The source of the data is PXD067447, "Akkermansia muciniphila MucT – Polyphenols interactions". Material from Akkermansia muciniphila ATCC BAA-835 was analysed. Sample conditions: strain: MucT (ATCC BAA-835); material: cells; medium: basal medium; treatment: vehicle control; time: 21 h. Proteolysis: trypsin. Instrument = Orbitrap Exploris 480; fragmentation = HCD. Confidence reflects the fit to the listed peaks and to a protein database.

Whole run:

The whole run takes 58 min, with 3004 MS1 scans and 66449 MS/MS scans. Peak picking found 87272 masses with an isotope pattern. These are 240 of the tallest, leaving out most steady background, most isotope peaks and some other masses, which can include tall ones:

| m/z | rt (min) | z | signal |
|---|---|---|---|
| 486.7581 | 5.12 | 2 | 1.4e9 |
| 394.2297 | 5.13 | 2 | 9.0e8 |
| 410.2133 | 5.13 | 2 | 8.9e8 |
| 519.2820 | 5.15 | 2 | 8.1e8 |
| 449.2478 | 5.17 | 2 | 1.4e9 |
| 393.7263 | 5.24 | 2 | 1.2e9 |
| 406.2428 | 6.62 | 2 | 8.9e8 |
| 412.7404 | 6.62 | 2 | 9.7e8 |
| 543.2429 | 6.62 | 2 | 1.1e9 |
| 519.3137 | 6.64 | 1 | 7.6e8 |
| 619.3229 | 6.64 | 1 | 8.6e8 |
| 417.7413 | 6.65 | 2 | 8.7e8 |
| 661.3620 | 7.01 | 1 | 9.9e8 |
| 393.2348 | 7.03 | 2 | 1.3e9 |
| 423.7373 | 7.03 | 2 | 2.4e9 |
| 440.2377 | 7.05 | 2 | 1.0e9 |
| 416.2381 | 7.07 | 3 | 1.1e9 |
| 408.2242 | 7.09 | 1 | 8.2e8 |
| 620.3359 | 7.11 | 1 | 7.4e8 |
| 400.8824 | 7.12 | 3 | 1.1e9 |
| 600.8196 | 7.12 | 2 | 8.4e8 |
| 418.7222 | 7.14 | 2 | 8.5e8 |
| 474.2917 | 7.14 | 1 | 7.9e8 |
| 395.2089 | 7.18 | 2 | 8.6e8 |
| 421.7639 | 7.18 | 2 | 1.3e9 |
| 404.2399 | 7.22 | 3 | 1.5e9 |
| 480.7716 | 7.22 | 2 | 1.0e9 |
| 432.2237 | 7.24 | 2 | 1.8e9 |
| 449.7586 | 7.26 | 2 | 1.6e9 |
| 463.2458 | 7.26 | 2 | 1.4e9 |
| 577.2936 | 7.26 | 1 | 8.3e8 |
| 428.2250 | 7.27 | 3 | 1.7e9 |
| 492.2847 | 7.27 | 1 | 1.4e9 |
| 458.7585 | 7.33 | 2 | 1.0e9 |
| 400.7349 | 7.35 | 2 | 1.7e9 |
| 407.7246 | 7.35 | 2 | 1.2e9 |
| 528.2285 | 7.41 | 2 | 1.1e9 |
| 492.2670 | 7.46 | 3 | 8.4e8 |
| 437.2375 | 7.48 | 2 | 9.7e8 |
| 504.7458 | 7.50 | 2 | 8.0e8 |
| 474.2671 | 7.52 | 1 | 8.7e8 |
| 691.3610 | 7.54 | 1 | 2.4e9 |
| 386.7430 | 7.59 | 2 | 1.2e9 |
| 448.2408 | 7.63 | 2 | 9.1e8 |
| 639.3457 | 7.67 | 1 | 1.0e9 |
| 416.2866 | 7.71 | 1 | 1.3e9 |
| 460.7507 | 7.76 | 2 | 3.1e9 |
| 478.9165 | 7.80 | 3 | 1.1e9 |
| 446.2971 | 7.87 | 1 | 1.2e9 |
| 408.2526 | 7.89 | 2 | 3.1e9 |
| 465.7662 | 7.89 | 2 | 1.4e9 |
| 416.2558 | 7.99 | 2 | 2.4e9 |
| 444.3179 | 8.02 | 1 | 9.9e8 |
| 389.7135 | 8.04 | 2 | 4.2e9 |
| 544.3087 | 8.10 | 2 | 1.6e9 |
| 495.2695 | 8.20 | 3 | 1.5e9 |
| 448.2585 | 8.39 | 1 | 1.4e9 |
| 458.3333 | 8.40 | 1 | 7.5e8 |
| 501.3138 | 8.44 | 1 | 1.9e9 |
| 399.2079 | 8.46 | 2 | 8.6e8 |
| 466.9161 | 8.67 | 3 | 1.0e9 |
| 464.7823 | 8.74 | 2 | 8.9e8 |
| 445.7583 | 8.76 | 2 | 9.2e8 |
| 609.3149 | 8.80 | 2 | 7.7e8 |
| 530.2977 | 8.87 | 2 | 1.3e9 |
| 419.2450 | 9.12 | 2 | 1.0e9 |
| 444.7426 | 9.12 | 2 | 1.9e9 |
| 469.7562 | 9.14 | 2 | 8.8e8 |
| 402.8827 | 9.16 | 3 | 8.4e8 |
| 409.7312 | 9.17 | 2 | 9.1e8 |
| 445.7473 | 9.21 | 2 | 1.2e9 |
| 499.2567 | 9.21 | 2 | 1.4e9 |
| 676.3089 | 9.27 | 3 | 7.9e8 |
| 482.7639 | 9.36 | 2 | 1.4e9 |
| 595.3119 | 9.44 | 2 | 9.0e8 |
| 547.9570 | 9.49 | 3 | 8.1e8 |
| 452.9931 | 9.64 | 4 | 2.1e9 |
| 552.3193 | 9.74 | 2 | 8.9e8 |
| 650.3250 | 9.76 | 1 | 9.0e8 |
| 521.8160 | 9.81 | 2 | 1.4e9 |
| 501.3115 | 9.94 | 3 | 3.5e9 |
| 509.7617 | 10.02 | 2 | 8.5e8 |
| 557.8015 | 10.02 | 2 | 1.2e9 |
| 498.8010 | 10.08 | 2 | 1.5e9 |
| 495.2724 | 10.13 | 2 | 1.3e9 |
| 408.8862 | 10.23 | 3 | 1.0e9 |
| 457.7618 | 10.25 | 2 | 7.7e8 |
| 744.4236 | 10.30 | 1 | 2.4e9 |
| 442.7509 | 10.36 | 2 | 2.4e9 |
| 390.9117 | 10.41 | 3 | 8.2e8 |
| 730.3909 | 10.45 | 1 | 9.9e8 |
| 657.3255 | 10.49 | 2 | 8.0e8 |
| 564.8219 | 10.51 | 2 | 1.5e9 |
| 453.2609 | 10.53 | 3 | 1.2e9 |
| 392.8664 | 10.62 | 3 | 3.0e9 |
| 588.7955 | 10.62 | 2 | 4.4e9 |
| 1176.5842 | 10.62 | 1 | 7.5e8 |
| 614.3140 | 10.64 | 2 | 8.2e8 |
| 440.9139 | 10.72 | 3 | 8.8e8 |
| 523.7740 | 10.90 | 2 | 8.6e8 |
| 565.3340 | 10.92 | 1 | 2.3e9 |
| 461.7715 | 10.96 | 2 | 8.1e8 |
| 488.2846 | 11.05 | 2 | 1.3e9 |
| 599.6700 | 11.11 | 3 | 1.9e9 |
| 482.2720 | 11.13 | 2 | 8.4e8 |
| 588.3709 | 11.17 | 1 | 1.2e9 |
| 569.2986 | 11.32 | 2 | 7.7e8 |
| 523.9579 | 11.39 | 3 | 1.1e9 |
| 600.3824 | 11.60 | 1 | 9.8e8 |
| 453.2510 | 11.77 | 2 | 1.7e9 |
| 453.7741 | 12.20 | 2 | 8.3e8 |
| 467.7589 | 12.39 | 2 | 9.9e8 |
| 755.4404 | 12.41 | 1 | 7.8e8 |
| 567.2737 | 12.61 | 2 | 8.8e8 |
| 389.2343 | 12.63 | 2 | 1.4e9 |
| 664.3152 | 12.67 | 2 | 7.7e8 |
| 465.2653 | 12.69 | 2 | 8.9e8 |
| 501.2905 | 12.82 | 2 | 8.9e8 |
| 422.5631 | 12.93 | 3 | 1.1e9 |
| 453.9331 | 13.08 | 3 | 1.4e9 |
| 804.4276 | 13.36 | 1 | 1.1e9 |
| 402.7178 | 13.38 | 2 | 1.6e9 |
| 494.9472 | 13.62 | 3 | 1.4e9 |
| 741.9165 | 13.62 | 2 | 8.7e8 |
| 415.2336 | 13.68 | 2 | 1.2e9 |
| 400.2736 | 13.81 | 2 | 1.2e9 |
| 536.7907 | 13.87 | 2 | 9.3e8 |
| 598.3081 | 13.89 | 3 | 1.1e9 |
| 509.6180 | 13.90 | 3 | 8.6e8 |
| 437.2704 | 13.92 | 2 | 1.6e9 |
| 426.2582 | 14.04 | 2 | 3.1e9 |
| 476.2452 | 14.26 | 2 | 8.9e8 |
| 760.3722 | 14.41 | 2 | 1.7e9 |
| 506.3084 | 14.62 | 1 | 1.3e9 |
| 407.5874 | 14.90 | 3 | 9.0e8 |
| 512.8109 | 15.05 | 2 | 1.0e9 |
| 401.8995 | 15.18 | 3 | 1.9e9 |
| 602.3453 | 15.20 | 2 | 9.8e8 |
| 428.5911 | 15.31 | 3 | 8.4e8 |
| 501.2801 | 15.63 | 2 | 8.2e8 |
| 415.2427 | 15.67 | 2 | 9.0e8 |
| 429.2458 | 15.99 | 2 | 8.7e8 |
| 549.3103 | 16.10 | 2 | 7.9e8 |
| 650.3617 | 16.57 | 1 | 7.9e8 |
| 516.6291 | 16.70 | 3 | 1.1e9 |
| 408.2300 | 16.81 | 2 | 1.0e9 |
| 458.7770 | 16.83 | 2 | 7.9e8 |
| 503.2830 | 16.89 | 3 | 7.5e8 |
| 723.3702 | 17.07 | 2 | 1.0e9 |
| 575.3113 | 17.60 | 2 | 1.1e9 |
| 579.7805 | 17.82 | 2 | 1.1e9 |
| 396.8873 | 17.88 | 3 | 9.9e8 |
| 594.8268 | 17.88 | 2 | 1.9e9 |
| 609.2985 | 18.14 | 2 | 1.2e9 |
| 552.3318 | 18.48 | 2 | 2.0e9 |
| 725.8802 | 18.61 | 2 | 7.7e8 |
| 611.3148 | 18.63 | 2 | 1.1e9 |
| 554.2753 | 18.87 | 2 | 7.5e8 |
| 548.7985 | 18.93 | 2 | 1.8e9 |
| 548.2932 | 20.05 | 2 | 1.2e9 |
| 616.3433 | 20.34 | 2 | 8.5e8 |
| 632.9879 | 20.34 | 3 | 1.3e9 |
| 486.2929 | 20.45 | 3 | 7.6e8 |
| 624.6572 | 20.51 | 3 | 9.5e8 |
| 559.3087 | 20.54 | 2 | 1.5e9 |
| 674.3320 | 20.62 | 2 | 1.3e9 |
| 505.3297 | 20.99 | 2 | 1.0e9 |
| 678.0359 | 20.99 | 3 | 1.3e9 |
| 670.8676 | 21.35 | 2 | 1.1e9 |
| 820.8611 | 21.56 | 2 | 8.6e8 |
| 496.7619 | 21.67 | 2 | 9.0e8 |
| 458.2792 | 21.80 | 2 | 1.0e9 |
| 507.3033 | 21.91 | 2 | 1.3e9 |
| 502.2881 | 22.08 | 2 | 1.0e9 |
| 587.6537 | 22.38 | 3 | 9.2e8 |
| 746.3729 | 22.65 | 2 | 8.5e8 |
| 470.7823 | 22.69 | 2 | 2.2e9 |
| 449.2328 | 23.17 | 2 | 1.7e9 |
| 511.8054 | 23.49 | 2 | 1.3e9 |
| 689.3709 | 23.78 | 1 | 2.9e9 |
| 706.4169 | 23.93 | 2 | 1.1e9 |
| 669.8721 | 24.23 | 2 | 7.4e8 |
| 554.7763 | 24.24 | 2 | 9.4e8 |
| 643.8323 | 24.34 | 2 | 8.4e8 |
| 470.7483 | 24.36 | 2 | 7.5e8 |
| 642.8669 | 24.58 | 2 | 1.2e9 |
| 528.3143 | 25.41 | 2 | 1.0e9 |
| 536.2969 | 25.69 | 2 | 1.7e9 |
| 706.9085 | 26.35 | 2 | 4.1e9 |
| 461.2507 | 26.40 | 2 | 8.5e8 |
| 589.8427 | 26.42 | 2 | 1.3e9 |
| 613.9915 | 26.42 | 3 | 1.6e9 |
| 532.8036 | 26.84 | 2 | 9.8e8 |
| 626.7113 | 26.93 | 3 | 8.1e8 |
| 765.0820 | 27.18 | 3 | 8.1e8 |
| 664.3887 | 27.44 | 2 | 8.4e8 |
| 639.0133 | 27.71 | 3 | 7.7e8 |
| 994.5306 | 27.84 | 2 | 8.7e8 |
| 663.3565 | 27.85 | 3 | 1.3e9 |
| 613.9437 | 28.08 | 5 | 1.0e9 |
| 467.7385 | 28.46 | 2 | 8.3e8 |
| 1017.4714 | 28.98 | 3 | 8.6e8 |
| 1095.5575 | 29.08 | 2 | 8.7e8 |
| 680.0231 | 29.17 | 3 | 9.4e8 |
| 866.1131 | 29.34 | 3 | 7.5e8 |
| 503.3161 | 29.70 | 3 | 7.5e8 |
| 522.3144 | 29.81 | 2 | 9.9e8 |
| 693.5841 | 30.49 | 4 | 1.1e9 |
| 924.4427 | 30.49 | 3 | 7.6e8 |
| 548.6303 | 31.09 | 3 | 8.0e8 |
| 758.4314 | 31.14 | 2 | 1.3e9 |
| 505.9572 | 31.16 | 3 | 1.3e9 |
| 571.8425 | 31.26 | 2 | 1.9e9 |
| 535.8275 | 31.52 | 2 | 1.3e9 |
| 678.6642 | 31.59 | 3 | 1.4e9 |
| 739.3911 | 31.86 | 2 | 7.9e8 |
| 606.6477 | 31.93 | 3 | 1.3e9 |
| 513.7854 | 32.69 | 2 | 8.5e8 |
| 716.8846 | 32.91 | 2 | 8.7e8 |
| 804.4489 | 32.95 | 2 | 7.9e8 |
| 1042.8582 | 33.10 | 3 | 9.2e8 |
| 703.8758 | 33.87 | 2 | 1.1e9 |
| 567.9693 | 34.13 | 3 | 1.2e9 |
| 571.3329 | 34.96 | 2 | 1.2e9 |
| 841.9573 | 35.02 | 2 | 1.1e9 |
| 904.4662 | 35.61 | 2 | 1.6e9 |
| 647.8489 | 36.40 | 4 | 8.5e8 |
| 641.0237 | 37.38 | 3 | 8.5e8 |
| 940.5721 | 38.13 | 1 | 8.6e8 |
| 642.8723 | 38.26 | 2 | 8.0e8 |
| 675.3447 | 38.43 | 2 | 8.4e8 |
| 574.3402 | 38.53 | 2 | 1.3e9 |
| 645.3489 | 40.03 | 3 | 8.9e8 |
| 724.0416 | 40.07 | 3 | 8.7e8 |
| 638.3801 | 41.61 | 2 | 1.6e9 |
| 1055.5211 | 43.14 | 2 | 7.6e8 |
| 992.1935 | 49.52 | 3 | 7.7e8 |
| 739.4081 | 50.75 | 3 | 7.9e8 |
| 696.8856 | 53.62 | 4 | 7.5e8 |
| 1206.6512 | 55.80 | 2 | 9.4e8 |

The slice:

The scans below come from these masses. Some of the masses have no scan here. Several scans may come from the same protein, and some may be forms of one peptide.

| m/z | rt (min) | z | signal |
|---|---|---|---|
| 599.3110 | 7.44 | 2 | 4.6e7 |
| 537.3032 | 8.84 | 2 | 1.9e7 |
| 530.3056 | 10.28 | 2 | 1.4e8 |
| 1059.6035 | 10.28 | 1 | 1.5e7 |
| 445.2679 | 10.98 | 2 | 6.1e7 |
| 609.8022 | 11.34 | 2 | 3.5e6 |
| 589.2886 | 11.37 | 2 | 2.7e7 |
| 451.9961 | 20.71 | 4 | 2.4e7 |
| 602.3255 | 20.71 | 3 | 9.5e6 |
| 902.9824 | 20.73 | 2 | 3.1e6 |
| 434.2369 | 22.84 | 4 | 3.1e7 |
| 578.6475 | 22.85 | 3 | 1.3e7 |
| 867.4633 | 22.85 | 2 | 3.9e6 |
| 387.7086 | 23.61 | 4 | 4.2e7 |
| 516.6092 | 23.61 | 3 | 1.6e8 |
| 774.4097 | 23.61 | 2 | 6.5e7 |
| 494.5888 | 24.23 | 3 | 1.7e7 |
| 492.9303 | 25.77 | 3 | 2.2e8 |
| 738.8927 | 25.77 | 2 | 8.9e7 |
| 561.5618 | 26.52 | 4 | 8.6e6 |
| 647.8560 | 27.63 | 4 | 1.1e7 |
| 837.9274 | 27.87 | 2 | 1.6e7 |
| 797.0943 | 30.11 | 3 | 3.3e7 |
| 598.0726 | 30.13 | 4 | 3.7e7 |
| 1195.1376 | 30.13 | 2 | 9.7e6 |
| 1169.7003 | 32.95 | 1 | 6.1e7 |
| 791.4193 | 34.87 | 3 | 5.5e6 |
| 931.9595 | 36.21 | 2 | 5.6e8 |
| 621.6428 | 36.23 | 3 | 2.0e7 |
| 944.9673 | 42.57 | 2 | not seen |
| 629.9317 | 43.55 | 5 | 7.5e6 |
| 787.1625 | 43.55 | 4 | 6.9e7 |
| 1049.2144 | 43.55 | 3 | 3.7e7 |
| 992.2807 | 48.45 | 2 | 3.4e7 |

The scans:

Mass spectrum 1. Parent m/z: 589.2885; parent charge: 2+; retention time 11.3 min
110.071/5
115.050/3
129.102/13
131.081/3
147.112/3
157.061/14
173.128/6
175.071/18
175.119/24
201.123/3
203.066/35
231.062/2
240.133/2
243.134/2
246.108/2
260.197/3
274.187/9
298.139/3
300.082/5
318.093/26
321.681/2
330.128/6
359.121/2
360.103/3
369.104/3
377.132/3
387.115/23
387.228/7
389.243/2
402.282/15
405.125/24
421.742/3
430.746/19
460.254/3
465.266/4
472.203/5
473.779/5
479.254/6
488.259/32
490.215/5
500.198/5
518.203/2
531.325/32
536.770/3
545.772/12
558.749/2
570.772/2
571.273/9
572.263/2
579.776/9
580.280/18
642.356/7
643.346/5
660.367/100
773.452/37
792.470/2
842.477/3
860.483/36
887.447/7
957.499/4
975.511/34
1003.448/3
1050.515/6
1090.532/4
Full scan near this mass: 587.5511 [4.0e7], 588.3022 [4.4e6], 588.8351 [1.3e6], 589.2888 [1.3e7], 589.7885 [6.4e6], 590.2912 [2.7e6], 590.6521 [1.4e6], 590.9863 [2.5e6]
Explained peaks: 173.128 [internal-SI-CO], 175.071 [a2], 175.119 [y1], 201.123 [internal-SI], 203.066 [b2], 231.062 [internal-DN[+0.9840]], 243.134 [internal-IE], 274.187 [y2], 300.082 [b3-H2O], 318.093 [b3], 321.681 [y5-H2O++], 377.132 [a4], 387.115 [b4-H2O], 387.228 [y6++], 402.282 [y3], 405.125 [b4], 421.742 [y7-H2O++], 430.746 [y7++], 479.254 [y8-H2O++], 488.259 [y8++], 500.198 [b5-H2O], 531.325 [y4], 536.770 [y9-H2O++], 545.772 [y9++], 580.280 [p-H2O++], 642.356 [y5-H2O], 643.346 [y5-NH3], 660.367 [y5], 773.452 [y6], 842.477 [y7-H2O], 860.483 [y7], 957.499 [y8-H2O], 975.511 [y8], 1003.448 [b9], 1090.532 [y9]
Putative IDs:
1) SDN[+0.9840]SIEEKVR (confidence 99%)
From: Acyl carrier protein (acpP, B2UQS2)

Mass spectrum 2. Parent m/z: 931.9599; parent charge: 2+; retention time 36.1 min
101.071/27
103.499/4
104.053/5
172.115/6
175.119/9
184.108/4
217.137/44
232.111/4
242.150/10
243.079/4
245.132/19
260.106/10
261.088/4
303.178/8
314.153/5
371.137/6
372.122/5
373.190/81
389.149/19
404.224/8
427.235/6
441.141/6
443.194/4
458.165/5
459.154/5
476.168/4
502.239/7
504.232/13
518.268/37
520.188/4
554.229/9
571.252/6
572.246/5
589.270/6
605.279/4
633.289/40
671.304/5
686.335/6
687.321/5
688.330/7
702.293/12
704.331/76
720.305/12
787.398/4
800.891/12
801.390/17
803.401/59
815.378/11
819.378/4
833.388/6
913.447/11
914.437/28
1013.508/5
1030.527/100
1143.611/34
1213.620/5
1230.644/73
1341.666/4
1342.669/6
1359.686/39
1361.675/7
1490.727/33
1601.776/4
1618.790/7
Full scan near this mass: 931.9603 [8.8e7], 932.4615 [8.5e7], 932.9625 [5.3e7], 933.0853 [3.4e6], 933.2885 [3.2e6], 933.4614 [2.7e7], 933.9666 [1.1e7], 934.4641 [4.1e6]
Explained peaks: 101.071 [Q immonium], 104.053 [M immonium], 175.119 [y1], 217.137 [a2], 232.111 [internal-QM-CO], 242.150 [internal-IQ], 243.079 [internal-ME-H2O], 245.132 [b2], 260.106 [internal-QM], 261.088 [internal-ME], 303.178 [y3], 371.137 [internal-QME-H2O], 373.190 [b3], 389.149 [internal-QME], 404.224 [y4], 504.232 [b4], 518.268 [y5], 633.289 [y6], 702.293 [b6-H2O], 704.331 [y7], 720.305 [b6], 800.891 [y15-H2O++], 801.390 [y15-NH3++], 803.401 [y8], 815.378 [b7-H2O], 833.388 [b7], 913.447 [y9-H2O], 1013.508 [y10-NH3], 1030.527 [y10], 1143.611 [y11], 1213.620 [y12-NH3], 1341.666 [y13-H2O], 1342.669 [y13-NH3], 1359.686 [y13], 1490.727 [y14], 1618.790 [y15]
Putative IDs:
1) MIQMESLVQVADNTGAR (confidence 99%)
From: Large ribosomal subunit protein uL14 (rplN, B2UMS9)

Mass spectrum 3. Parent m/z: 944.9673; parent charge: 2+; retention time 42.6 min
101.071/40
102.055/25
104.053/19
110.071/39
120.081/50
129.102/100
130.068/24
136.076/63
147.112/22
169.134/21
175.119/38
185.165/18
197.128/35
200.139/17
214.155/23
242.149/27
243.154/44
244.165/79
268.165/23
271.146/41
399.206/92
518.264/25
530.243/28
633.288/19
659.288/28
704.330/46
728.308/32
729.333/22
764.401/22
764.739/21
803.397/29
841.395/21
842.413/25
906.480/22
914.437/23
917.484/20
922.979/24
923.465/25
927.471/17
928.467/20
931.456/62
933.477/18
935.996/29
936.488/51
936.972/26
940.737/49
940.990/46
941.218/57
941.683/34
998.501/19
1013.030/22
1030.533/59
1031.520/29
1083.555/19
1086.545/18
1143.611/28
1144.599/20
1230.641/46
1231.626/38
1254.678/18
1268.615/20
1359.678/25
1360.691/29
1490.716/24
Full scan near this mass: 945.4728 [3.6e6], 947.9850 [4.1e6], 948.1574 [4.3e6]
Compared with scan 2, this peptide measures about 26.01 Da heavier. The peaks in common include that scan's y5, y6, y7, y8, y10, y11, y13 and y14. Moved by the same mass: scan 2's b2 to 271.146, b3 to 399.206, b4 to 530.243.
Explained peaks: 101.071 [Q immonium], 102.055 [E immonium], 104.053 [M immonium], 130.068 [a1], 175.119 [y1], 243.154 [a2], 271.146 [b2], 399.206 [b3], 518.264 [y5], 530.243 [b4], 633.288 [y6], 659.288 [b5], 704.330 [y7], 728.308 [b6-H2O], 803.397 [y8], 841.395 [b7-H2O], 914.437 [y9-NH3], 931.456 [y9], 1030.533 [y10], 1086.545 [b9], 1143.611 [y11], 1230.641 [y12], 1359.678 [y13], 1360.691 [y13 isotope], 1490.716 [y14]
Putative IDs:
1) [+26.0157]-MIQMESLVQVADNTGAR (confidence 85%)
From: Large ribosomal subunit protein uL14 (rplN, B2UMS9)

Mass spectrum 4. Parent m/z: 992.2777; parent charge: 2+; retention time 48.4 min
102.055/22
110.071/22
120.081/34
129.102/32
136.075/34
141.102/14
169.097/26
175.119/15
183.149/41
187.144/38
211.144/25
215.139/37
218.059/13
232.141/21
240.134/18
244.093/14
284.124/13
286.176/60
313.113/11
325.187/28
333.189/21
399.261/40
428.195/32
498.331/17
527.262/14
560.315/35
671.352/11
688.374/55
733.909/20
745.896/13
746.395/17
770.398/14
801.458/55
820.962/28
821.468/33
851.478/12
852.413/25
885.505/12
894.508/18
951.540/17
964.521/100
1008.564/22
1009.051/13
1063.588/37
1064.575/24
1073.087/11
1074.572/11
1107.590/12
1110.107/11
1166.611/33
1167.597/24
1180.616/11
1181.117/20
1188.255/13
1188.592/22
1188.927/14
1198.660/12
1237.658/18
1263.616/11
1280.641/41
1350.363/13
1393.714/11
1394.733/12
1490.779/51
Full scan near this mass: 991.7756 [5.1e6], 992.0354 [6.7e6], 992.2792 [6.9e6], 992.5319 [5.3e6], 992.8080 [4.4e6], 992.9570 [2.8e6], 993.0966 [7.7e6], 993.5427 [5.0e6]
Explained peaks: nothing assigned
Putative IDs: no peptide assigned

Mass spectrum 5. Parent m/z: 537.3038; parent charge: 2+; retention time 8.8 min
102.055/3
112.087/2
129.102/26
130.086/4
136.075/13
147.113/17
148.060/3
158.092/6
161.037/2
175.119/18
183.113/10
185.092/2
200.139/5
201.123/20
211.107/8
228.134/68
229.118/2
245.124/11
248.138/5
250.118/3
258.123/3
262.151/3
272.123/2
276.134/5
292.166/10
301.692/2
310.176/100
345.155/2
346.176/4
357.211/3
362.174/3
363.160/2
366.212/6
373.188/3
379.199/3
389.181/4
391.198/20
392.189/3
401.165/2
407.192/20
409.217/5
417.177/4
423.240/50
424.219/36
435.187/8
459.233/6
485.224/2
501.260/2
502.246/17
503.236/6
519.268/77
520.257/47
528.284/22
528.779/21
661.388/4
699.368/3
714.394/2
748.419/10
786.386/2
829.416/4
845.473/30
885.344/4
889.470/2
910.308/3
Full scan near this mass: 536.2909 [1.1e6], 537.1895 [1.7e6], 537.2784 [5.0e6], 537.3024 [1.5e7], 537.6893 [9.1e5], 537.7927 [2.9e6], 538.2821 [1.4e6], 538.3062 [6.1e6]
Explained peaks: nothing assigned
Putative IDs: none found

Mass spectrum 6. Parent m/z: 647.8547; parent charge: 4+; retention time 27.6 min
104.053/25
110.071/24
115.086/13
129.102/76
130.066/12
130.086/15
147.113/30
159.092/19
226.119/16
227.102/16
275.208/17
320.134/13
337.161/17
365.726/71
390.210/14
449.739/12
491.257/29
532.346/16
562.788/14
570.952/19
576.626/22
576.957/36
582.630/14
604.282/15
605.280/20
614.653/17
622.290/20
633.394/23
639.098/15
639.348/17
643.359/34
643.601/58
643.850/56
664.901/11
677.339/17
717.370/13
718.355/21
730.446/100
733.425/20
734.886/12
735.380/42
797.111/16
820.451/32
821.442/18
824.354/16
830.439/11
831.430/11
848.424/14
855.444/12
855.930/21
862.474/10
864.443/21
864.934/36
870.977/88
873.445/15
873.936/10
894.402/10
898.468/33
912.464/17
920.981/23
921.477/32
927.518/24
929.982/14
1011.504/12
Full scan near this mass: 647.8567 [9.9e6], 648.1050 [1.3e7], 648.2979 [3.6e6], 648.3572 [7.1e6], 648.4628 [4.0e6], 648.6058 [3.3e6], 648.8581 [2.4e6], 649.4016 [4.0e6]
Explained peaks: 110.071 [H immonium], 129.102 [y1-H2O], 130.086 [y1-NH3], 147.113 [y1], 275.208 [y2], 320.134 [b3-NH3], 337.161 [b3], 365.726 [y7++], 532.346 [y5], 582.630 [b15+++], 604.282 [b6-H2O], 622.290 [b6], 633.394 [y6], 643.359 [p-H2O++++], 643.601 [p-NH3++++], 643.850 [p-NH3++++ isotope], 664.901 [y12++], 717.370 [b7-H2O], 718.355 [b7-NH3], 730.446 [y7], 733.425 [y13++], 735.380 [b7], 797.111 [y21+++], 820.451 [y14++], 831.430 [b8-NH3], 864.443 [b15-H2O++], 864.934 [b15-NH3++], 870.977 [y15++], 873.445 [b15++], 920.981 [b16-H2O++], 921.477 [b16-NH3++], 927.518 [y16++], 929.982 [b16++]
Putative IDs:
1) QAHIGDIITC[+71.0371]HIRESIPTASVKK (confidence 90%)
From: Large ribosomal subunit protein uL14 (rplN, B2UMS9)

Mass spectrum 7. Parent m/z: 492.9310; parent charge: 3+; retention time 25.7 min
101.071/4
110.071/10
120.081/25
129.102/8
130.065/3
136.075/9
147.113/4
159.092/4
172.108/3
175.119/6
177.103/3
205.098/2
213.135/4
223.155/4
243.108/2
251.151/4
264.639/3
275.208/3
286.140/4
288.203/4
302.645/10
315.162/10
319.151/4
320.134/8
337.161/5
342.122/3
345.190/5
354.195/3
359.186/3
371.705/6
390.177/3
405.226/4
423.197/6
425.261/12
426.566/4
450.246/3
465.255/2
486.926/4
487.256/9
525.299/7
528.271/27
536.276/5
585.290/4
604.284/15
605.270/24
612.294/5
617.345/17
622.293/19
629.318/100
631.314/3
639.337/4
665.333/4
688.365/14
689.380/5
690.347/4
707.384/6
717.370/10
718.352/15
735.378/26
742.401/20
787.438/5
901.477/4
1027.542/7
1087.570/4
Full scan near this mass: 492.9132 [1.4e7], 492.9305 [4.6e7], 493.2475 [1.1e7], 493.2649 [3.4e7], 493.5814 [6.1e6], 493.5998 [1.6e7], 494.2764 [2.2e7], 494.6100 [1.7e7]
Relative to scan 6, the neutral mass is about 1111.62 Da lighter. Recurring here: that scan's b3, b6 and b7. Shifted by that mass, divided by the ion's charge: that scan's y14++ to 264.639 (y4++ here), y15++ to 315.162 (y5++ here), y16++ to 371.705 (y6++ here), y21+++ to 426.566 (y11+++ here).
Explained peaks: 101.071 [a1], 110.071 [H immonium], 172.108 [a2], 175.119 [y1], 213.135 [y3++], 223.155 [internal-HI-CO], 251.151 [internal-HI], 264.639 [y4++], 286.140 [internal-IGD], 288.203 [y2], 302.645 [b6-H2O++], 315.162 [y5++], 319.151 [b3-H2O], 320.134 [b3-NH3], 337.161 [b3], 342.122 [internal-TCH], 359.186 [b7-H2O++], 371.705 [y6++], 423.197 [internal-HIGD], 425.261 [y3], 426.566 [y11+++], 450.246 [b4], 486.926 [p-H2O+++], 487.256 [p-NH3+++], 528.271 [y4], 604.284 [b6-H2O], 605.270 [b6-NH3], 612.294 [y5-NH3], 622.293 [b6], 629.318 [y5], 639.337 [y11++], 707.384 [a7], 717.370 [b7-H2O], 718.352 [b7-NH3], 735.378 [b7], 742.401 [y6], 1027.542 [y9]
Putative IDs:
1) QAHIGDIITCHIR (confidence 99%)
From: Large ribosomal subunit protein uL14 (rplN, B2UMS9)
Apparently also in the isolation window: FGGQWNVYSYKK [z=3] - 147.113 [y1], 205.098 [b2], 275.208 [y2], 390.177 [b4], 525.299 [y4], 688.365 [y5], 787.438 [y6], 901.477 [y7]

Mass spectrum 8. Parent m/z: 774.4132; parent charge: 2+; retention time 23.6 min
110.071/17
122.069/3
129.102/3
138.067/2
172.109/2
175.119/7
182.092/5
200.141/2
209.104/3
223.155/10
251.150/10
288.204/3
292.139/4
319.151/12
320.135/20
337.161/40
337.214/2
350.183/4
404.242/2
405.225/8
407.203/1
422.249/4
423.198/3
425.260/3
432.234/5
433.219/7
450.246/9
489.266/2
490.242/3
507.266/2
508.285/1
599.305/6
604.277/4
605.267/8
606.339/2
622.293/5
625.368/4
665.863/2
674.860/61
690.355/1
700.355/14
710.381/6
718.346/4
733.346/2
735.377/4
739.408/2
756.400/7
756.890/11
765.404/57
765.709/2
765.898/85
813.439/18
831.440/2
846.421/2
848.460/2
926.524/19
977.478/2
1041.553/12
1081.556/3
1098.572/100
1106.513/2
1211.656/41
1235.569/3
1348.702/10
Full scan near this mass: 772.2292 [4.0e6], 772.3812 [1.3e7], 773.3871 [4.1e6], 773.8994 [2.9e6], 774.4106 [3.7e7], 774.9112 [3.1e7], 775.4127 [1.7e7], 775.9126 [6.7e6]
Relative to scan 7, the neutral mass is about 71.04 Da heavier. The peaks in common include that scan's b3, b4, b6, b7, y1, y2 and y3. Shifted by that mass, divided by the ion's charge: that scan's y4 to 599.305, y5 to 700.355, y6 to 813.439, y9 to 1098.572, y11++ to 674.860.
Explained peaks: 110.071 [H immonium], 172.109 [a2], 175.119 [y1], 182.092 [b2-H2O], 209.104 [internal-AH], 223.155 [internal-HI-CO], 251.150 [internal-HI], 288.204 [y2], 319.151 [b3-H2O], 320.135 [b3-NH3], 337.161 [b3], 422.249 [a4], 423.198 [internal-HIGD], 425.260 [y3], 432.234 [b4-H2O], 433.219 [b4-NH3], 450.246 [b4], 490.242 [b5-NH3], 507.266 [b5], 599.305 [y4], 604.277 [b6-H2O], 605.267 [b6-NH3], 622.293 [b6], 674.860 [y11++], 700.355 [y5], 710.381 [y12++], 718.346 [b7-NH3], 735.377 [b7], 765.404 [p-H2O++], 765.898 [p-NH3++], 813.439 [y6], 831.440 [b8-NH3], 848.460 [b8], 926.524 [y7], 1041.553 [y8], 1098.572 [y9], 1211.656 [y10], 1348.702 [y11]
Putative IDs:
1) QAHIGDIITC[+71.0371]HIR (confidence 90%)
From: Large ribosomal subunit protein uL14 (rplN, B2UMS9)

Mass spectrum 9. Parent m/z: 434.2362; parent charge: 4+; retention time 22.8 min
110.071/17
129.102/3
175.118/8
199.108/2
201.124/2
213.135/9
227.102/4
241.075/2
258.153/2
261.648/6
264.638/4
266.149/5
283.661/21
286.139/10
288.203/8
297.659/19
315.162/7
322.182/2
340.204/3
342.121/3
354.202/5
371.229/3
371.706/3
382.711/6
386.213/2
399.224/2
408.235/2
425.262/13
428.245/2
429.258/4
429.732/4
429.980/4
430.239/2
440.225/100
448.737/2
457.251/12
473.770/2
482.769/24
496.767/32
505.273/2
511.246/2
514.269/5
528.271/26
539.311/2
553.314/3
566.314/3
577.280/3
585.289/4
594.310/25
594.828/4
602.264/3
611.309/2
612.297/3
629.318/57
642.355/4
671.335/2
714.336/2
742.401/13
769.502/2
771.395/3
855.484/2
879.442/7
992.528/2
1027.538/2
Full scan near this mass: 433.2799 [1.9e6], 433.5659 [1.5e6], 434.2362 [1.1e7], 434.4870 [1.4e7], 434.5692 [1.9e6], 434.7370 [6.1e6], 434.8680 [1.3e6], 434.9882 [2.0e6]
Compared with scan 7, the neutral mass is about 257.14 Da heavier. The peaks in common include scan 7's y3++, y4, y4++, y5, y5++, y6, y6++ and y9. Shifted by that mass: that scan's b3 to 594.310 (b5 here), b6 to 879.442 (b8 here), b7 to 992.528 (b9 here).
Explained peaks: 110.071 [H immonium], 175.118 [y1], 213.135 [y3++], 241.075 [internal-CH], 258.153 [b2], 264.638 [y4++], 286.139 [internal-IGD], 288.203 [y2], 297.659 [b5++], 315.162 [y5++], 342.121 [internal-TCH], 354.202 [b6++], 371.706 [y6++], 382.711 [b7++], 386.213 [b3], 399.224 [internal-IGDI], 408.235 [y3-NH3], 425.262 [y3], 428.245 [y7++], 429.258 [a4], 429.732 [p-H2O++++], 429.980 [p-NH3++++], 440.225 [b8++], 457.251 [b4], 496.767 [b9++], 511.246 [y4-NH3], 514.269 [y9++], 528.271 [y4], 553.314 [b10++], 566.314 [a5], 577.280 [b5-NH3], 594.310 [b5], 594.828 [b11-H2O++], 611.309 [y5-H2O], 612.297 [y5-NH3], 629.318 [y5], 742.401 [y6], 771.395 [b14-H2O++], 855.484 [y7], 879.442 [b8], 992.528 [b9], 1027.538 [y9]
Putative IDs:
1) TRQAHIGDIITCHIR (confidence 99%)
From: Large ribosomal subunit protein uL14 (rplN, B2UMS9)

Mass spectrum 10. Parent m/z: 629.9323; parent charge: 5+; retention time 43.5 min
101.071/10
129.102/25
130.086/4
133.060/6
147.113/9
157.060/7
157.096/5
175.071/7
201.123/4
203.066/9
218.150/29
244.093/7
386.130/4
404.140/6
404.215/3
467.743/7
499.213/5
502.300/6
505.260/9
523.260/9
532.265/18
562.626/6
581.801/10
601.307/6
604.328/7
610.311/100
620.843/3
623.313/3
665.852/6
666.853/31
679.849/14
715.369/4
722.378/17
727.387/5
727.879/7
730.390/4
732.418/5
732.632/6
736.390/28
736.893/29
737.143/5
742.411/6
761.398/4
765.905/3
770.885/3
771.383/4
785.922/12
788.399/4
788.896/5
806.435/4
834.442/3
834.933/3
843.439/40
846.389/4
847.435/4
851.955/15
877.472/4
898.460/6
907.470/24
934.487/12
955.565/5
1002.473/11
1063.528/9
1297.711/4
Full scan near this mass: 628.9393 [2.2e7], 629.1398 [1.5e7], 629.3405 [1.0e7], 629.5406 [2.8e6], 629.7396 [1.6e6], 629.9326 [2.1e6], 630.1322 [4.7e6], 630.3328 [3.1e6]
Explained peaks: 101.071 [Q immonium], 129.102 [y1-H2O], 130.086 [y1-NH3], 147.113 [y1], 157.096 [internal-GV], 175.071 [a2], 201.123 [y2-NH3], 203.066 [b2], 218.150 [y2], 244.093 [internal-DQ], 386.130 [b4-H2O], 404.140 [b4], 404.215 [y4], 467.743 [y9++], 499.213 [b5-H2O], 505.260 [y5], 523.260 [y10-H2O++], 532.265 [y10++], 562.626 [b15+++], 581.801 [y11++], 601.307 [y12-H2O++], 604.328 [y6], 610.311 [y12++], 623.313 [b11++], 666.853 [y13++], 679.849 [b12++], 722.378 [y14-NH3++], 727.387 [b13-H2O++], 727.879 [b13-NH3++], 732.418 [y7], 736.390 [b13++], 736.893 [b13++ isotope], 785.922 [b14++], 788.399 [y15++], 788.896 [y15++ isotope], 834.442 [b15-H2O++], 834.933 [b15-NH3++], 843.439 [b15++], 898.460 [b16-H2O++], 907.470 [b16++], 934.487 [y9], 1002.473 [b9], 1063.528 [y10]
Putative IDs:
1) SDNSIEEKVRSIIVDQLGVESDKVTADAK (confidence 99%)
From: Acyl carrier protein (acpP, B2UQS2)

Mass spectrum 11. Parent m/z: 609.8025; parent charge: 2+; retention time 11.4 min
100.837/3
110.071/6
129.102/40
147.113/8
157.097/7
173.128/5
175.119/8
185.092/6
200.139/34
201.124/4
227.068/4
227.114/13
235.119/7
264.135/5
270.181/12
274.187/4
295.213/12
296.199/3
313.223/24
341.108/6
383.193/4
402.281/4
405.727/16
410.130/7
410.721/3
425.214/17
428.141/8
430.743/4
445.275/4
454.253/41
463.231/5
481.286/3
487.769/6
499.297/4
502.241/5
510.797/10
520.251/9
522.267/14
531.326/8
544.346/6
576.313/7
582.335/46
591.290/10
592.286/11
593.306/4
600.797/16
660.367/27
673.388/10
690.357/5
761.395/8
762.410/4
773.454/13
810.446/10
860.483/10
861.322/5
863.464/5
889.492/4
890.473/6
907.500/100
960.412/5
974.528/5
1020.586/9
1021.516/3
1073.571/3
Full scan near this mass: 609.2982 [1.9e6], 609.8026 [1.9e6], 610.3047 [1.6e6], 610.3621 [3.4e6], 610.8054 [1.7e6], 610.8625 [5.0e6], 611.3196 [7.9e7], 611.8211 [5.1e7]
Against scan 1, the neutral mass is about 41.03 Da heavier. Shared peaks include scan 1's y1, y2, y3, y4, y5, y6, y7 and y7++.
Explained peaks: 175.119 [y1], 227.068 [b2-H2O], 274.187 [y2], 341.108 [b3-H2O], 402.281 [y3], 428.141 [b4-H2O], 430.743 [y7++], 487.769 [y8++], 531.326 [y4], 600.797 [p-H2O++], 660.367 [y5], 773.454 [y6], 860.483 [y7], 974.528 [y8]
Putative IDs:
1) [+42.0106]-SDNSIEEKVR (confidence 99%)
From: Acyl carrier protein (acpP, B2UQS2)
Apparently also in the isolation window: AKIPHEVLNAK [z=2] - 147.113 [y1], 200.139 [b2], 313.223 [b3], 445.275 [y4], 544.346 [y5], 673.388 [y6], 810.446 [y7], 907.500 [y8], 1020.586 [y9]

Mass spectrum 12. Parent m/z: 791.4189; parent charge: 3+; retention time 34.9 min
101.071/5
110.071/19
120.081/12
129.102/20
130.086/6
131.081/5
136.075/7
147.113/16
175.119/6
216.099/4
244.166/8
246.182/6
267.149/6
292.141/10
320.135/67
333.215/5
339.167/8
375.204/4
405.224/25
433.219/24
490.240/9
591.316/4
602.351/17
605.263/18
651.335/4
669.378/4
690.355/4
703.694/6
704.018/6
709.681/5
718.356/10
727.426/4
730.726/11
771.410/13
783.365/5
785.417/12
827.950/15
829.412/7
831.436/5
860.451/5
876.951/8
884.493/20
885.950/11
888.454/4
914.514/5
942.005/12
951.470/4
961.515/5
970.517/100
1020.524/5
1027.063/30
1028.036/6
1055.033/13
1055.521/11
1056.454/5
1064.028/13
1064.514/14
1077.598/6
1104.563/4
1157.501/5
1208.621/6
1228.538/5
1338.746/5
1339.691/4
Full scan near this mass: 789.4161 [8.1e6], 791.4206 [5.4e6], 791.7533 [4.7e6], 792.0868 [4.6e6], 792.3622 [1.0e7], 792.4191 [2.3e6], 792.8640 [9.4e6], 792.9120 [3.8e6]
Explained peaks: 101.071 [Q immonium], 110.071 [H immonium], 129.102 [y1-H2O], 130.086 [y1-NH3], 147.113 [y1], 246.182 [y2], 292.141 [a3], 320.135 [b3], 333.215 [y3], 405.224 [a4], 433.219 [b4], 490.240 [b5], 602.351 [y6], 605.263 [b6], 669.378 [y12++], 690.355 [a7], 718.356 [b7], 730.726 [y20+++], 771.410 [y14++], 785.417 [p-H2O+++], 827.950 [y15++], 829.412 [b15++], 831.436 [b8], 876.951 [b16-H2O++], 884.493 [y16++], 885.950 [b16++], 942.005 [y17++], 961.515 [y18-H2O++], 970.517 [y18++], 1020.524 [b19++], 1027.063 [y19++], 1055.033 [b20-H2O++], 1055.521 [b20-NH3++], 1064.028 [b20++], 1104.563 [b21-H2O++]
Putative IDs:
1) [-17.0265]-QAHIGDIITCHIRESIPTASVK (confidence 99%)
From: Large ribosomal subunit protein uL14 (rplN, B2UMS9)

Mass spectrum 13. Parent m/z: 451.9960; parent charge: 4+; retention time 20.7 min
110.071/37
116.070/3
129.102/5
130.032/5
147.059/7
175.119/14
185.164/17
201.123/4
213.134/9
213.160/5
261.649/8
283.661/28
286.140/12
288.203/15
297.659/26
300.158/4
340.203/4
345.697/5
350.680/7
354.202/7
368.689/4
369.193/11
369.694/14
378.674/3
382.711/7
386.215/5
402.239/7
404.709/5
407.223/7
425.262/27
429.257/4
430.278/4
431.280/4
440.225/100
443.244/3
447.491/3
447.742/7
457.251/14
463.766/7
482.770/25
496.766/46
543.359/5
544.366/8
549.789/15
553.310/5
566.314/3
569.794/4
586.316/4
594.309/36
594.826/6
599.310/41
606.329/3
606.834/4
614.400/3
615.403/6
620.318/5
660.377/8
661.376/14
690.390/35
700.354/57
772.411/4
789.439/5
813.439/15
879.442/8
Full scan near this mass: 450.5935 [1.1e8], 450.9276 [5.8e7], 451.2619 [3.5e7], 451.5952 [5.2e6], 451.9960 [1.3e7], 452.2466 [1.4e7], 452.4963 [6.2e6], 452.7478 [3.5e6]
Compared with scan 9, the neutral mass is about 71.04 Da heavier. Recurring here: scan 9's b8, b8++, b9++, b10++, y1, y2, y3 and y3++. Shifted by that mass, divided by the ion's charge: that scan's y4 to 599.310, y4++ to 300.158, y5 to 700.354, y5++ to 350.680, y6 to 813.439.
Explained peaks: 110.071 [H immonium], 175.119 [y1], 213.134 [y3++], 286.140 [internal-IGD], 288.203 [y2], 297.659 [b5++], 300.158 [y4++], 350.680 [y5++], 354.202 [b6++], 382.711 [b7++], 386.215 [b3], 407.223 [y6++], 425.262 [y3], 429.257 [a4], 440.225 [b8++], 447.491 [p-H2O++++], 447.742 [p-NH3++++], 457.251 [b4], 463.766 [y7++], 496.766 [b9++], 549.789 [y9++], 553.310 [b10++], 566.314 [a5], 594.309 [b5], 594.826 [b11-H2O++], 599.310 [y4], 606.329 [y10++], 606.834 [y10++ isotope], 700.354 [y5], 813.439 [y6], 879.442 [b8]
Putative IDs:
1) TRQAHIGDIITC[+71.0371]HIR (confidence 90%)
From: Large ribosomal subunit protein uL14 (rplN, B2UMS9)

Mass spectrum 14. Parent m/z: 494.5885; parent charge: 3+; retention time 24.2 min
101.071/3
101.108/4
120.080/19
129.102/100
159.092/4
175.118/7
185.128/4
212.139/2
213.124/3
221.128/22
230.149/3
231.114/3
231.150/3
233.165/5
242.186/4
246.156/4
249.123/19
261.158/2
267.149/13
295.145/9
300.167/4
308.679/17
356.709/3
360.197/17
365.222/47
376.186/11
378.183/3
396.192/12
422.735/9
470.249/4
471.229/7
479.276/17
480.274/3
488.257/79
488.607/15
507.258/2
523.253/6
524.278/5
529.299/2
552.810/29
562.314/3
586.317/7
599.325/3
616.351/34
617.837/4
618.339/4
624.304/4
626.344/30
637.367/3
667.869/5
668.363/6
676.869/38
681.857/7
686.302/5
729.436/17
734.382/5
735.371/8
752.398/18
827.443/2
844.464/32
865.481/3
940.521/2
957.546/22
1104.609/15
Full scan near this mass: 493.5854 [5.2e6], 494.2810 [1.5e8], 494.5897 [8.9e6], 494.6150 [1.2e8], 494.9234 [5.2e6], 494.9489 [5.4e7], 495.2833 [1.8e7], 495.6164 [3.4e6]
Explained peaks: nothing assigned
Putative IDs: none found
Several fragments fit a peptide of similar m/z: KTFFLDLKQNAR [z=3] - 175.118 [y1], 230.149 [b2], 246.156 [y2], 360.197 [y3], 488.257 [y4], 616.351 [y5], 637.367 [b5], 729.436 [y6], 752.398 [b6], 844.464 [y7], 865.481 [b7], 957.546 [y8], 1104.609 [y9]

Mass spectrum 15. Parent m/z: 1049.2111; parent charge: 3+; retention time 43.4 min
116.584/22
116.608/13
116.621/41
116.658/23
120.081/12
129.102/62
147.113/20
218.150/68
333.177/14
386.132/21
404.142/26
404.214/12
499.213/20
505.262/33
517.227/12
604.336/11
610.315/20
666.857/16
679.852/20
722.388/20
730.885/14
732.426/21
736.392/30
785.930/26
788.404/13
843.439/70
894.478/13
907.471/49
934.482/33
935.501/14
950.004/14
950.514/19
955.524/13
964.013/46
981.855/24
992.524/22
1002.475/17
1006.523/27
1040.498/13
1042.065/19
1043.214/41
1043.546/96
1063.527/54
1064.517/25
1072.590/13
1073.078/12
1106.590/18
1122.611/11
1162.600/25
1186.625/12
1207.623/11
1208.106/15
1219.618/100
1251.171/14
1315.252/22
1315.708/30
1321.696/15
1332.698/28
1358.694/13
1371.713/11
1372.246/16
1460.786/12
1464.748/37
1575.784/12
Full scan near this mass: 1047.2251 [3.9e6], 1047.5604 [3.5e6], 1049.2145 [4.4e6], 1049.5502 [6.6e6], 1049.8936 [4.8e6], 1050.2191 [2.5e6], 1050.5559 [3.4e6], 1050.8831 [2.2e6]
The same neutral mass as scan 10, in a different charge state and at about the same time. Shared peaks include that scan's y5, y6, y7, y9, y10, y12++, y13++ and y15++.
Explained peaks: 129.102 [y1-H2O], 147.113 [y1], 218.150 [y2], 333.177 [y3], 386.132 [b4-H2O], 404.142 [b4], 404.214 [y4], 499.213 [b5-H2O], 505.262 [y5], 517.227 [b5], 604.336 [y6], 610.315 [y12++], 666.857 [y13++], 679.852 [b12++], 730.885 [y14++], 732.426 [y7], 736.392 [b13++], 785.930 [b14++], 788.404 [y15++], 843.439 [b15++], 894.478 [y17++], 907.471 [b16++], 934.482 [y9], 964.013 [b17++], 992.524 [b18++], 1002.475 [b9], 1042.065 [b19++], 1043.214 [p-H2O+++], 1043.546 [p-NH3+++], 1063.527 [y10], 1072.590 [y20++], 1106.590 [b20++], 1162.600 [y11], 1207.623 [b22++], 1219.618 [y12], 1332.698 [y13], 1358.694 [b12], 1371.713 [b25++], 1464.748 [b27++], 1575.784 [y15]
Putative IDs:
1) SDNSIEEKVRSIIVDQLGVESDKVTADAK (confidence 99%)
From: Acyl carrier protein (acpP, B2UQS2)

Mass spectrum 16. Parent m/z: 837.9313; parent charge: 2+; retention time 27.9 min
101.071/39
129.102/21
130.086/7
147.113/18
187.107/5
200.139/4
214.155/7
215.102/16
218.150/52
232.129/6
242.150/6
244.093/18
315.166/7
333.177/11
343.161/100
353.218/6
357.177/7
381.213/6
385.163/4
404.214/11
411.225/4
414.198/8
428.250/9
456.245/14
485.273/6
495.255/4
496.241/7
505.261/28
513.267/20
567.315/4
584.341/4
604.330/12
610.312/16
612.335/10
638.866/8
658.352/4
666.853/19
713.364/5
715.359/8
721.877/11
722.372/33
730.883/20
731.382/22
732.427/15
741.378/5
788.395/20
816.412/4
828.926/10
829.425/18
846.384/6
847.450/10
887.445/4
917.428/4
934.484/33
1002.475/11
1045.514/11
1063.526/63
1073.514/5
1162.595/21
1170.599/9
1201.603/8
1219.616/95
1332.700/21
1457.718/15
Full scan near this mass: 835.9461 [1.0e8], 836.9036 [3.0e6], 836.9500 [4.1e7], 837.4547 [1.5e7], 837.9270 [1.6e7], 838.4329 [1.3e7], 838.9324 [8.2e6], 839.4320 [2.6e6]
Against scan 15, this peptide measures about 1470.76 Da lighter. Shared peaks include scan 15's y10, y11, y12, y12++, y13, y13++, y14++ and y15++.
Explained peaks: 101.071 [Q immonium], 129.102 [y1-H2O], 130.086 [y1-NH3], 147.113 [y1], 187.107 [a2], 200.139 [y2-H2O], 214.155 [internal-QL-CO], 215.102 [b2], 218.150 [y2], 242.150 [internal-QL], 244.093 [internal-DQ], 315.166 [a3], 333.177 [y3], 343.161 [b3], 357.177 [internal-DQL], 404.214 [y4], 414.198 [internal-DQLG], 428.250 [a4], 456.245 [b4], 485.273 [a5], 495.255 [b5-H2O], 496.241 [b5-NH3], 505.261 [y5], 513.267 [b5], 584.341 [a6], 604.330 [y6], 610.312 [y12++], 612.335 [b6], 666.853 [y13++], 721.877 [y14-H2O++], 722.372 [y14-NH3++], 730.883 [y14++], 731.382 [y14++ isotope], 732.427 [y7], 741.378 [b7], 788.395 [y15++], 828.926 [p-H2O++], 829.425 [p-NH3++], 847.450 [y8], 934.484 [y9], 1045.514 [y10-H2O], 1063.526 [y10], 1162.595 [y11], 1170.599 [b11], 1201.603 [y12-H2O], 1219.616 [y12], 1332.700 [y13], 1457.718 [b14]
Putative IDs:
1) VDQLGVESDKVTADAK (confidence 99%)
From: Acyl carrier protein (acpP, B2UQS2)

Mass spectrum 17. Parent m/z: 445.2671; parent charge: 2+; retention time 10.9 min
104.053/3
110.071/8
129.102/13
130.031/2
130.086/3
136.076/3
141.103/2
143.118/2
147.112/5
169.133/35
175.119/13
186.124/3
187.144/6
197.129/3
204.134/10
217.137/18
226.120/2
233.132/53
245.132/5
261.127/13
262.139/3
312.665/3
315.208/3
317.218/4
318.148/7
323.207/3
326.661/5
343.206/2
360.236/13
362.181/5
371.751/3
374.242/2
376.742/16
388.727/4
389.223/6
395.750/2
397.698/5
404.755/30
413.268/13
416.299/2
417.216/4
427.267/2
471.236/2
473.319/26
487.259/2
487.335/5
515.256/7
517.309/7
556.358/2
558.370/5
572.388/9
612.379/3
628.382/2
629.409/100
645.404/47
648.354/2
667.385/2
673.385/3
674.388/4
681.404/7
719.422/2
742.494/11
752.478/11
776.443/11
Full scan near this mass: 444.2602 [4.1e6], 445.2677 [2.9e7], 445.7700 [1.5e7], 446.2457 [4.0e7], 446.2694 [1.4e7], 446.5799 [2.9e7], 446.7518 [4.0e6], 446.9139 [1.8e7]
Explained peaks: 104.053 [M immonium], 175.119 [y1], 186.124 [internal-GK], 197.129 [b2-CH4SO], 233.132 [a2], 261.127 [b2], 315.208 [y6++], 318.148 [b3], 343.206 [y3-NH3], 360.236 [y3], 371.751 [y7++], 389.223 [a4], 413.268 [p-CH4SO++], 417.216 [b4], 473.319 [y4], 572.388 [y5], 612.379 [y6-NH3], 629.409 [y6], 742.494 [y7]
Putative IDs:
1) M[+15.9949]IGVIGKR (confidence 99%)
From: Large ribosomal subunit protein uL14 (rplN, B2UMS9)

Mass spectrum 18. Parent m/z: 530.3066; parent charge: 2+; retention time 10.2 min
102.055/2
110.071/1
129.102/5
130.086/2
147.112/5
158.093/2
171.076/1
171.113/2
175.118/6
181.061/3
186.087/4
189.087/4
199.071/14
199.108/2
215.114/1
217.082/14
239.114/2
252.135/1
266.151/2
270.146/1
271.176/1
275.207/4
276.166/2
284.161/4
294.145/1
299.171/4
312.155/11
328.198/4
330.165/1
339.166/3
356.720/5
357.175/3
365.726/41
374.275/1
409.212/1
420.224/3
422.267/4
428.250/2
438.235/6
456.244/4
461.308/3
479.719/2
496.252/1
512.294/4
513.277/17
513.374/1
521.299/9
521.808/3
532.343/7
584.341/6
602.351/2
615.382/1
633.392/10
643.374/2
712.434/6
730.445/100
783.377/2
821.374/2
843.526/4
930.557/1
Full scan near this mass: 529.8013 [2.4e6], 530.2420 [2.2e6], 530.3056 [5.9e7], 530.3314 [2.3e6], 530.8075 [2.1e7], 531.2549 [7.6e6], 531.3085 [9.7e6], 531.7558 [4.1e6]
Against scan 6, the neutral mass is about 1528.79 Da lighter. Recurring here: scan 6's y1, y2, y5, y6, y7 and y7++.
Explained peaks: 102.055 [a1], 129.102 [y1-H2O], 130.086 [y1-NH3], 147.112 [y1], 171.113 [internal-PT-CO], 189.087 [a2], 199.071 [b2-H2O], 199.108 [internal-PT], 217.082 [b2], 252.135 [internal-PTA-H2O], 270.146 [internal-PTA], 275.207 [y2], 312.155 [b3-H2O], 330.165 [b3], 356.720 [y7-H2O++], 357.175 [internal-PTAS], 365.726 [y7++], 374.275 [y3], 422.267 [y8++], 456.244 [internal-PTASV], 461.308 [y4], 521.299 [p-H2O++], 532.343 [y5], 584.341 [internal-PTASVK], 615.382 [y6-H2O], 633.392 [y6], 712.434 [y7-H2O], 730.445 [y7], 843.526 [y8], 930.557 [y9]
Putative IDs:
1) ESIPTASVKK (confidence 99%)
From: Large ribosomal subunit protein uL14 (rplN, B2UMS9)

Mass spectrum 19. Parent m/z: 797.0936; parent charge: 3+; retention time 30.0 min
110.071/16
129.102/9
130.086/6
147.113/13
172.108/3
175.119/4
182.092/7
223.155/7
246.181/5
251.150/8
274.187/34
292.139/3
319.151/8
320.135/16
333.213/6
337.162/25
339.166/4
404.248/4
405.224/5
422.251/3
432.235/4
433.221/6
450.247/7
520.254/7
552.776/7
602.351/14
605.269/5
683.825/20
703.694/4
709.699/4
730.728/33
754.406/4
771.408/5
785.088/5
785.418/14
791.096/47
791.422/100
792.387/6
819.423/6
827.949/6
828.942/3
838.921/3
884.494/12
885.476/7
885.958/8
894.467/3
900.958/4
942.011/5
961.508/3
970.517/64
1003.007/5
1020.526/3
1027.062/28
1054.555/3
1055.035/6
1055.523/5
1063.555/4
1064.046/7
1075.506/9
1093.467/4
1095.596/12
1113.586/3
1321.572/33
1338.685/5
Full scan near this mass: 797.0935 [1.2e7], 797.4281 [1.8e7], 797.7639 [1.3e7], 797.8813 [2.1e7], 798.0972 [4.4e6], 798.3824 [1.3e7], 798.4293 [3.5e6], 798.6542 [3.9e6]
Compared with scan 12, the neutral mass is about 17.02 Da heavier. Shared peaks include scan 12's y6, y14++, y15++, y16++, y17++, y18++, y19++ and y20+++. Shifted by that mass, divided by the ion's charge: that scan's b3 to 337.162, b4 to 450.247, b16++ to 894.467.
Explained peaks: 110.071 [H immonium], 129.102 [y1-H2O], 130.086 [y1-NH3], 147.113 [y1], 172.108 [a2], 182.092 [b2-H2O], 223.155 [internal-HI-CO], 246.181 [y2], 251.150 [internal-HI], 319.151 [b3-H2O], 320.135 [b3-NH3], 333.213 [y3], 337.162 [b3], 404.248 [y4], 422.251 [a4], 432.235 [b4-H2O], 433.221 [b4-NH3], 450.247 [b4], 602.351 [y6], 605.269 [b6-NH3], 730.728 [y20+++], 754.406 [y21+++], 771.408 [y14++], 791.096 [p-H2O+++], 791.422 [p-NH3+++], 827.949 [y15++], 884.494 [y16++], 885.958 [b16-NH3++], 894.467 [b16++], 942.011 [y17++], 961.508 [y18-H2O++], 970.517 [y18++], 1020.526 [b19-NH3++], 1027.062 [y19++], 1064.046 [b20-NH3++], 1095.596 [y20++]
Putative IDs:
1) QAHIGDIITCHIRESIPTASVK (confidence 99%)
From: Large ribosomal subunit protein uL14 (rplN, B2UMS9)

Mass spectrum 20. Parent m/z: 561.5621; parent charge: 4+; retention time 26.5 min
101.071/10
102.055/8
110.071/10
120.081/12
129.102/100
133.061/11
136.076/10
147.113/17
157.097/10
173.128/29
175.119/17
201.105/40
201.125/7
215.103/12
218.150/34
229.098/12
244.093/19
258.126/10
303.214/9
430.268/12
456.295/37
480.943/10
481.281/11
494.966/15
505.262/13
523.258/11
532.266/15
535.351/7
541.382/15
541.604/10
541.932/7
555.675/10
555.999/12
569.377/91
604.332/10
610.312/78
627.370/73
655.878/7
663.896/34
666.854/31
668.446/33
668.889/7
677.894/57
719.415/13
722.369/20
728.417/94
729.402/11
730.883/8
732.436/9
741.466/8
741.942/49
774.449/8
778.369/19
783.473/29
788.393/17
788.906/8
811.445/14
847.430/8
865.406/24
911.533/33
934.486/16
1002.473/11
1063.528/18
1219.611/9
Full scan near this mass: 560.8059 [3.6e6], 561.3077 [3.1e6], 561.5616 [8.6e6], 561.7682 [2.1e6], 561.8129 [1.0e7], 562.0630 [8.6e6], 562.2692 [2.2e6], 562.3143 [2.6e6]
Against scan 16, this peptide measures about 568.37 Da heavier. Recurring here: that scan's y6, y9, y10, y12, y12++, y13++, y14++ and y15++. Moved by the same mass: scan 16's b2 to 783.473 (b7 here), b3 to 911.533 (b8 here).
Explained peaks: 101.071 [Q immonium], 102.055 [E immonium], 120.081 [b2-NH3++], 129.102 [y1-H2O], 147.113 [y1], 201.125 [y2-NH3], 218.150 [y2], 456.295 [b4], 505.262 [y5], 523.258 [y10-H2O++], 532.266 [y10++], 541.382 [a5], 569.377 [b5], 604.332 [y6], 610.312 [y12++], 666.854 [y13++], 668.446 [b6], 722.369 [y14-NH3++], 730.883 [y14++], 783.473 [b7], 788.393 [y15++], 811.445 [b15-H2O++], 911.533 [b8], 934.486 [y9], 1063.528 [y10], 1219.611 [y12]
Putative IDs:
1) VRSIIVDQLGVESDKVTADAK (confidence 99%)
From: Acyl carrier protein (acpP, B2UQS2)

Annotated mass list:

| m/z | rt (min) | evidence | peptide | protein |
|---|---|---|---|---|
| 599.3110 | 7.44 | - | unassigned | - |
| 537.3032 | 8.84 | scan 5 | unassigned | - |
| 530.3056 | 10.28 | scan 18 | ESIPTASVKK | rplN |
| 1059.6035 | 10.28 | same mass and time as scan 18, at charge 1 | ESIPTASVKK | rplN |
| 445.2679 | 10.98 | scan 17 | M[+15.9949]IGVIGKR | rplN |
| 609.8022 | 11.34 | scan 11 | [+42.0106]-SDNSIEEKVR | acpP |
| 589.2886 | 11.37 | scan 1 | SDN[+0.9840]SIEEKVR | acpP |
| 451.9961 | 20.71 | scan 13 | TRQAHIGDIITC[+71.0371]HIR | rplN |
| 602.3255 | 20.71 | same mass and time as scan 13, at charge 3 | TRQAHIGDIITC[+71.0371]HIR | rplN |
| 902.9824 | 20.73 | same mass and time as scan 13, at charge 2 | TRQAHIGDIITC[+71.0371]HIR | rplN |
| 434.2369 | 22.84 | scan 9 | TRQAHIGDIITCHIR | rplN |
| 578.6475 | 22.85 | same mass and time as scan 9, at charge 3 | TRQAHIGDIITCHIR | rplN |
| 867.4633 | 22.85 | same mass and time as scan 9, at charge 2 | TRQAHIGDIITCHIR | rplN |
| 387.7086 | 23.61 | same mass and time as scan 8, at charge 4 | QAHIGDIITC[+71.0371]HIR | rplN |
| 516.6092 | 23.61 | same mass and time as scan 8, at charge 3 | QAHIGDIITC[+71.0371]HIR | rplN |
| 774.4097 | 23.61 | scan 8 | QAHIGDIITC[+71.0371]HIR | rplN |
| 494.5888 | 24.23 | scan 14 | unassigned | - |
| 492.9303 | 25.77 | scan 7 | QAHIGDIITCHIR | rplN |
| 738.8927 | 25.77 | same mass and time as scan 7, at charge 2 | QAHIGDIITCHIR | rplN |
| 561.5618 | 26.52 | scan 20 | VRSIIVDQLGVESDKVTADAK | acpP |
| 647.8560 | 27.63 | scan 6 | QAHIGDIITC[+71.0371]HIRESIPTASVKK | rplN |
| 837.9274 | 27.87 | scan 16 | VDQLGVESDKVTADAK | acpP |
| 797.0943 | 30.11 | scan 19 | QAHIGDIITCHIRESIPTASVK | rplN |
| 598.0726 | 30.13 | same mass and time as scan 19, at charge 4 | QAHIGDIITCHIRESIPTASVK | rplN |
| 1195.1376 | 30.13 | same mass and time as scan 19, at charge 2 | QAHIGDIITCHIRESIPTASVK | rplN |
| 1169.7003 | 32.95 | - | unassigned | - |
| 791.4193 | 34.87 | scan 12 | [-17.0265]-QAHIGDIITCHIRESIPTASVK | rplN |
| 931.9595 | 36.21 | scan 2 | MIQMESLVQVADNTGAR | rplN |
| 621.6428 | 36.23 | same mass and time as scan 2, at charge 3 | MIQMESLVQVADNTGAR | rplN |
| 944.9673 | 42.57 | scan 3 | [+26.0157]-MIQMESLVQVADNTGAR | rplN |
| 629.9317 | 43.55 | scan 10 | SDNSIEEKVRSIIVDQLGVESDKVTADAK | acpP |
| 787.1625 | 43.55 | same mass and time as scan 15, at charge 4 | SDNSIEEKVRSIIVDQLGVESDKVTADAK | acpP |
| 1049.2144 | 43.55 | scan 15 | SDNSIEEKVRSIIVDQLGVESDKVTADAK | acpP |
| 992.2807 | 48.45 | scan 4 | unassigned | - |

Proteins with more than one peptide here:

- Scans 1, 10, 11, 15, 16 and 20: 4 peptides of Acyl carrier protein (acpP, B2UQS2). These scans cover residues 2-30 of its 80 residues.
- Scans 2, 3, 6, 7, 8, 9, 12, 13, 17, 18 and 19: 7 peptides of Large ribosomal subunit protein uL14 (rplN, B2UMS9). These scans cover residues 1-17 and 21-53 of its 121 residues.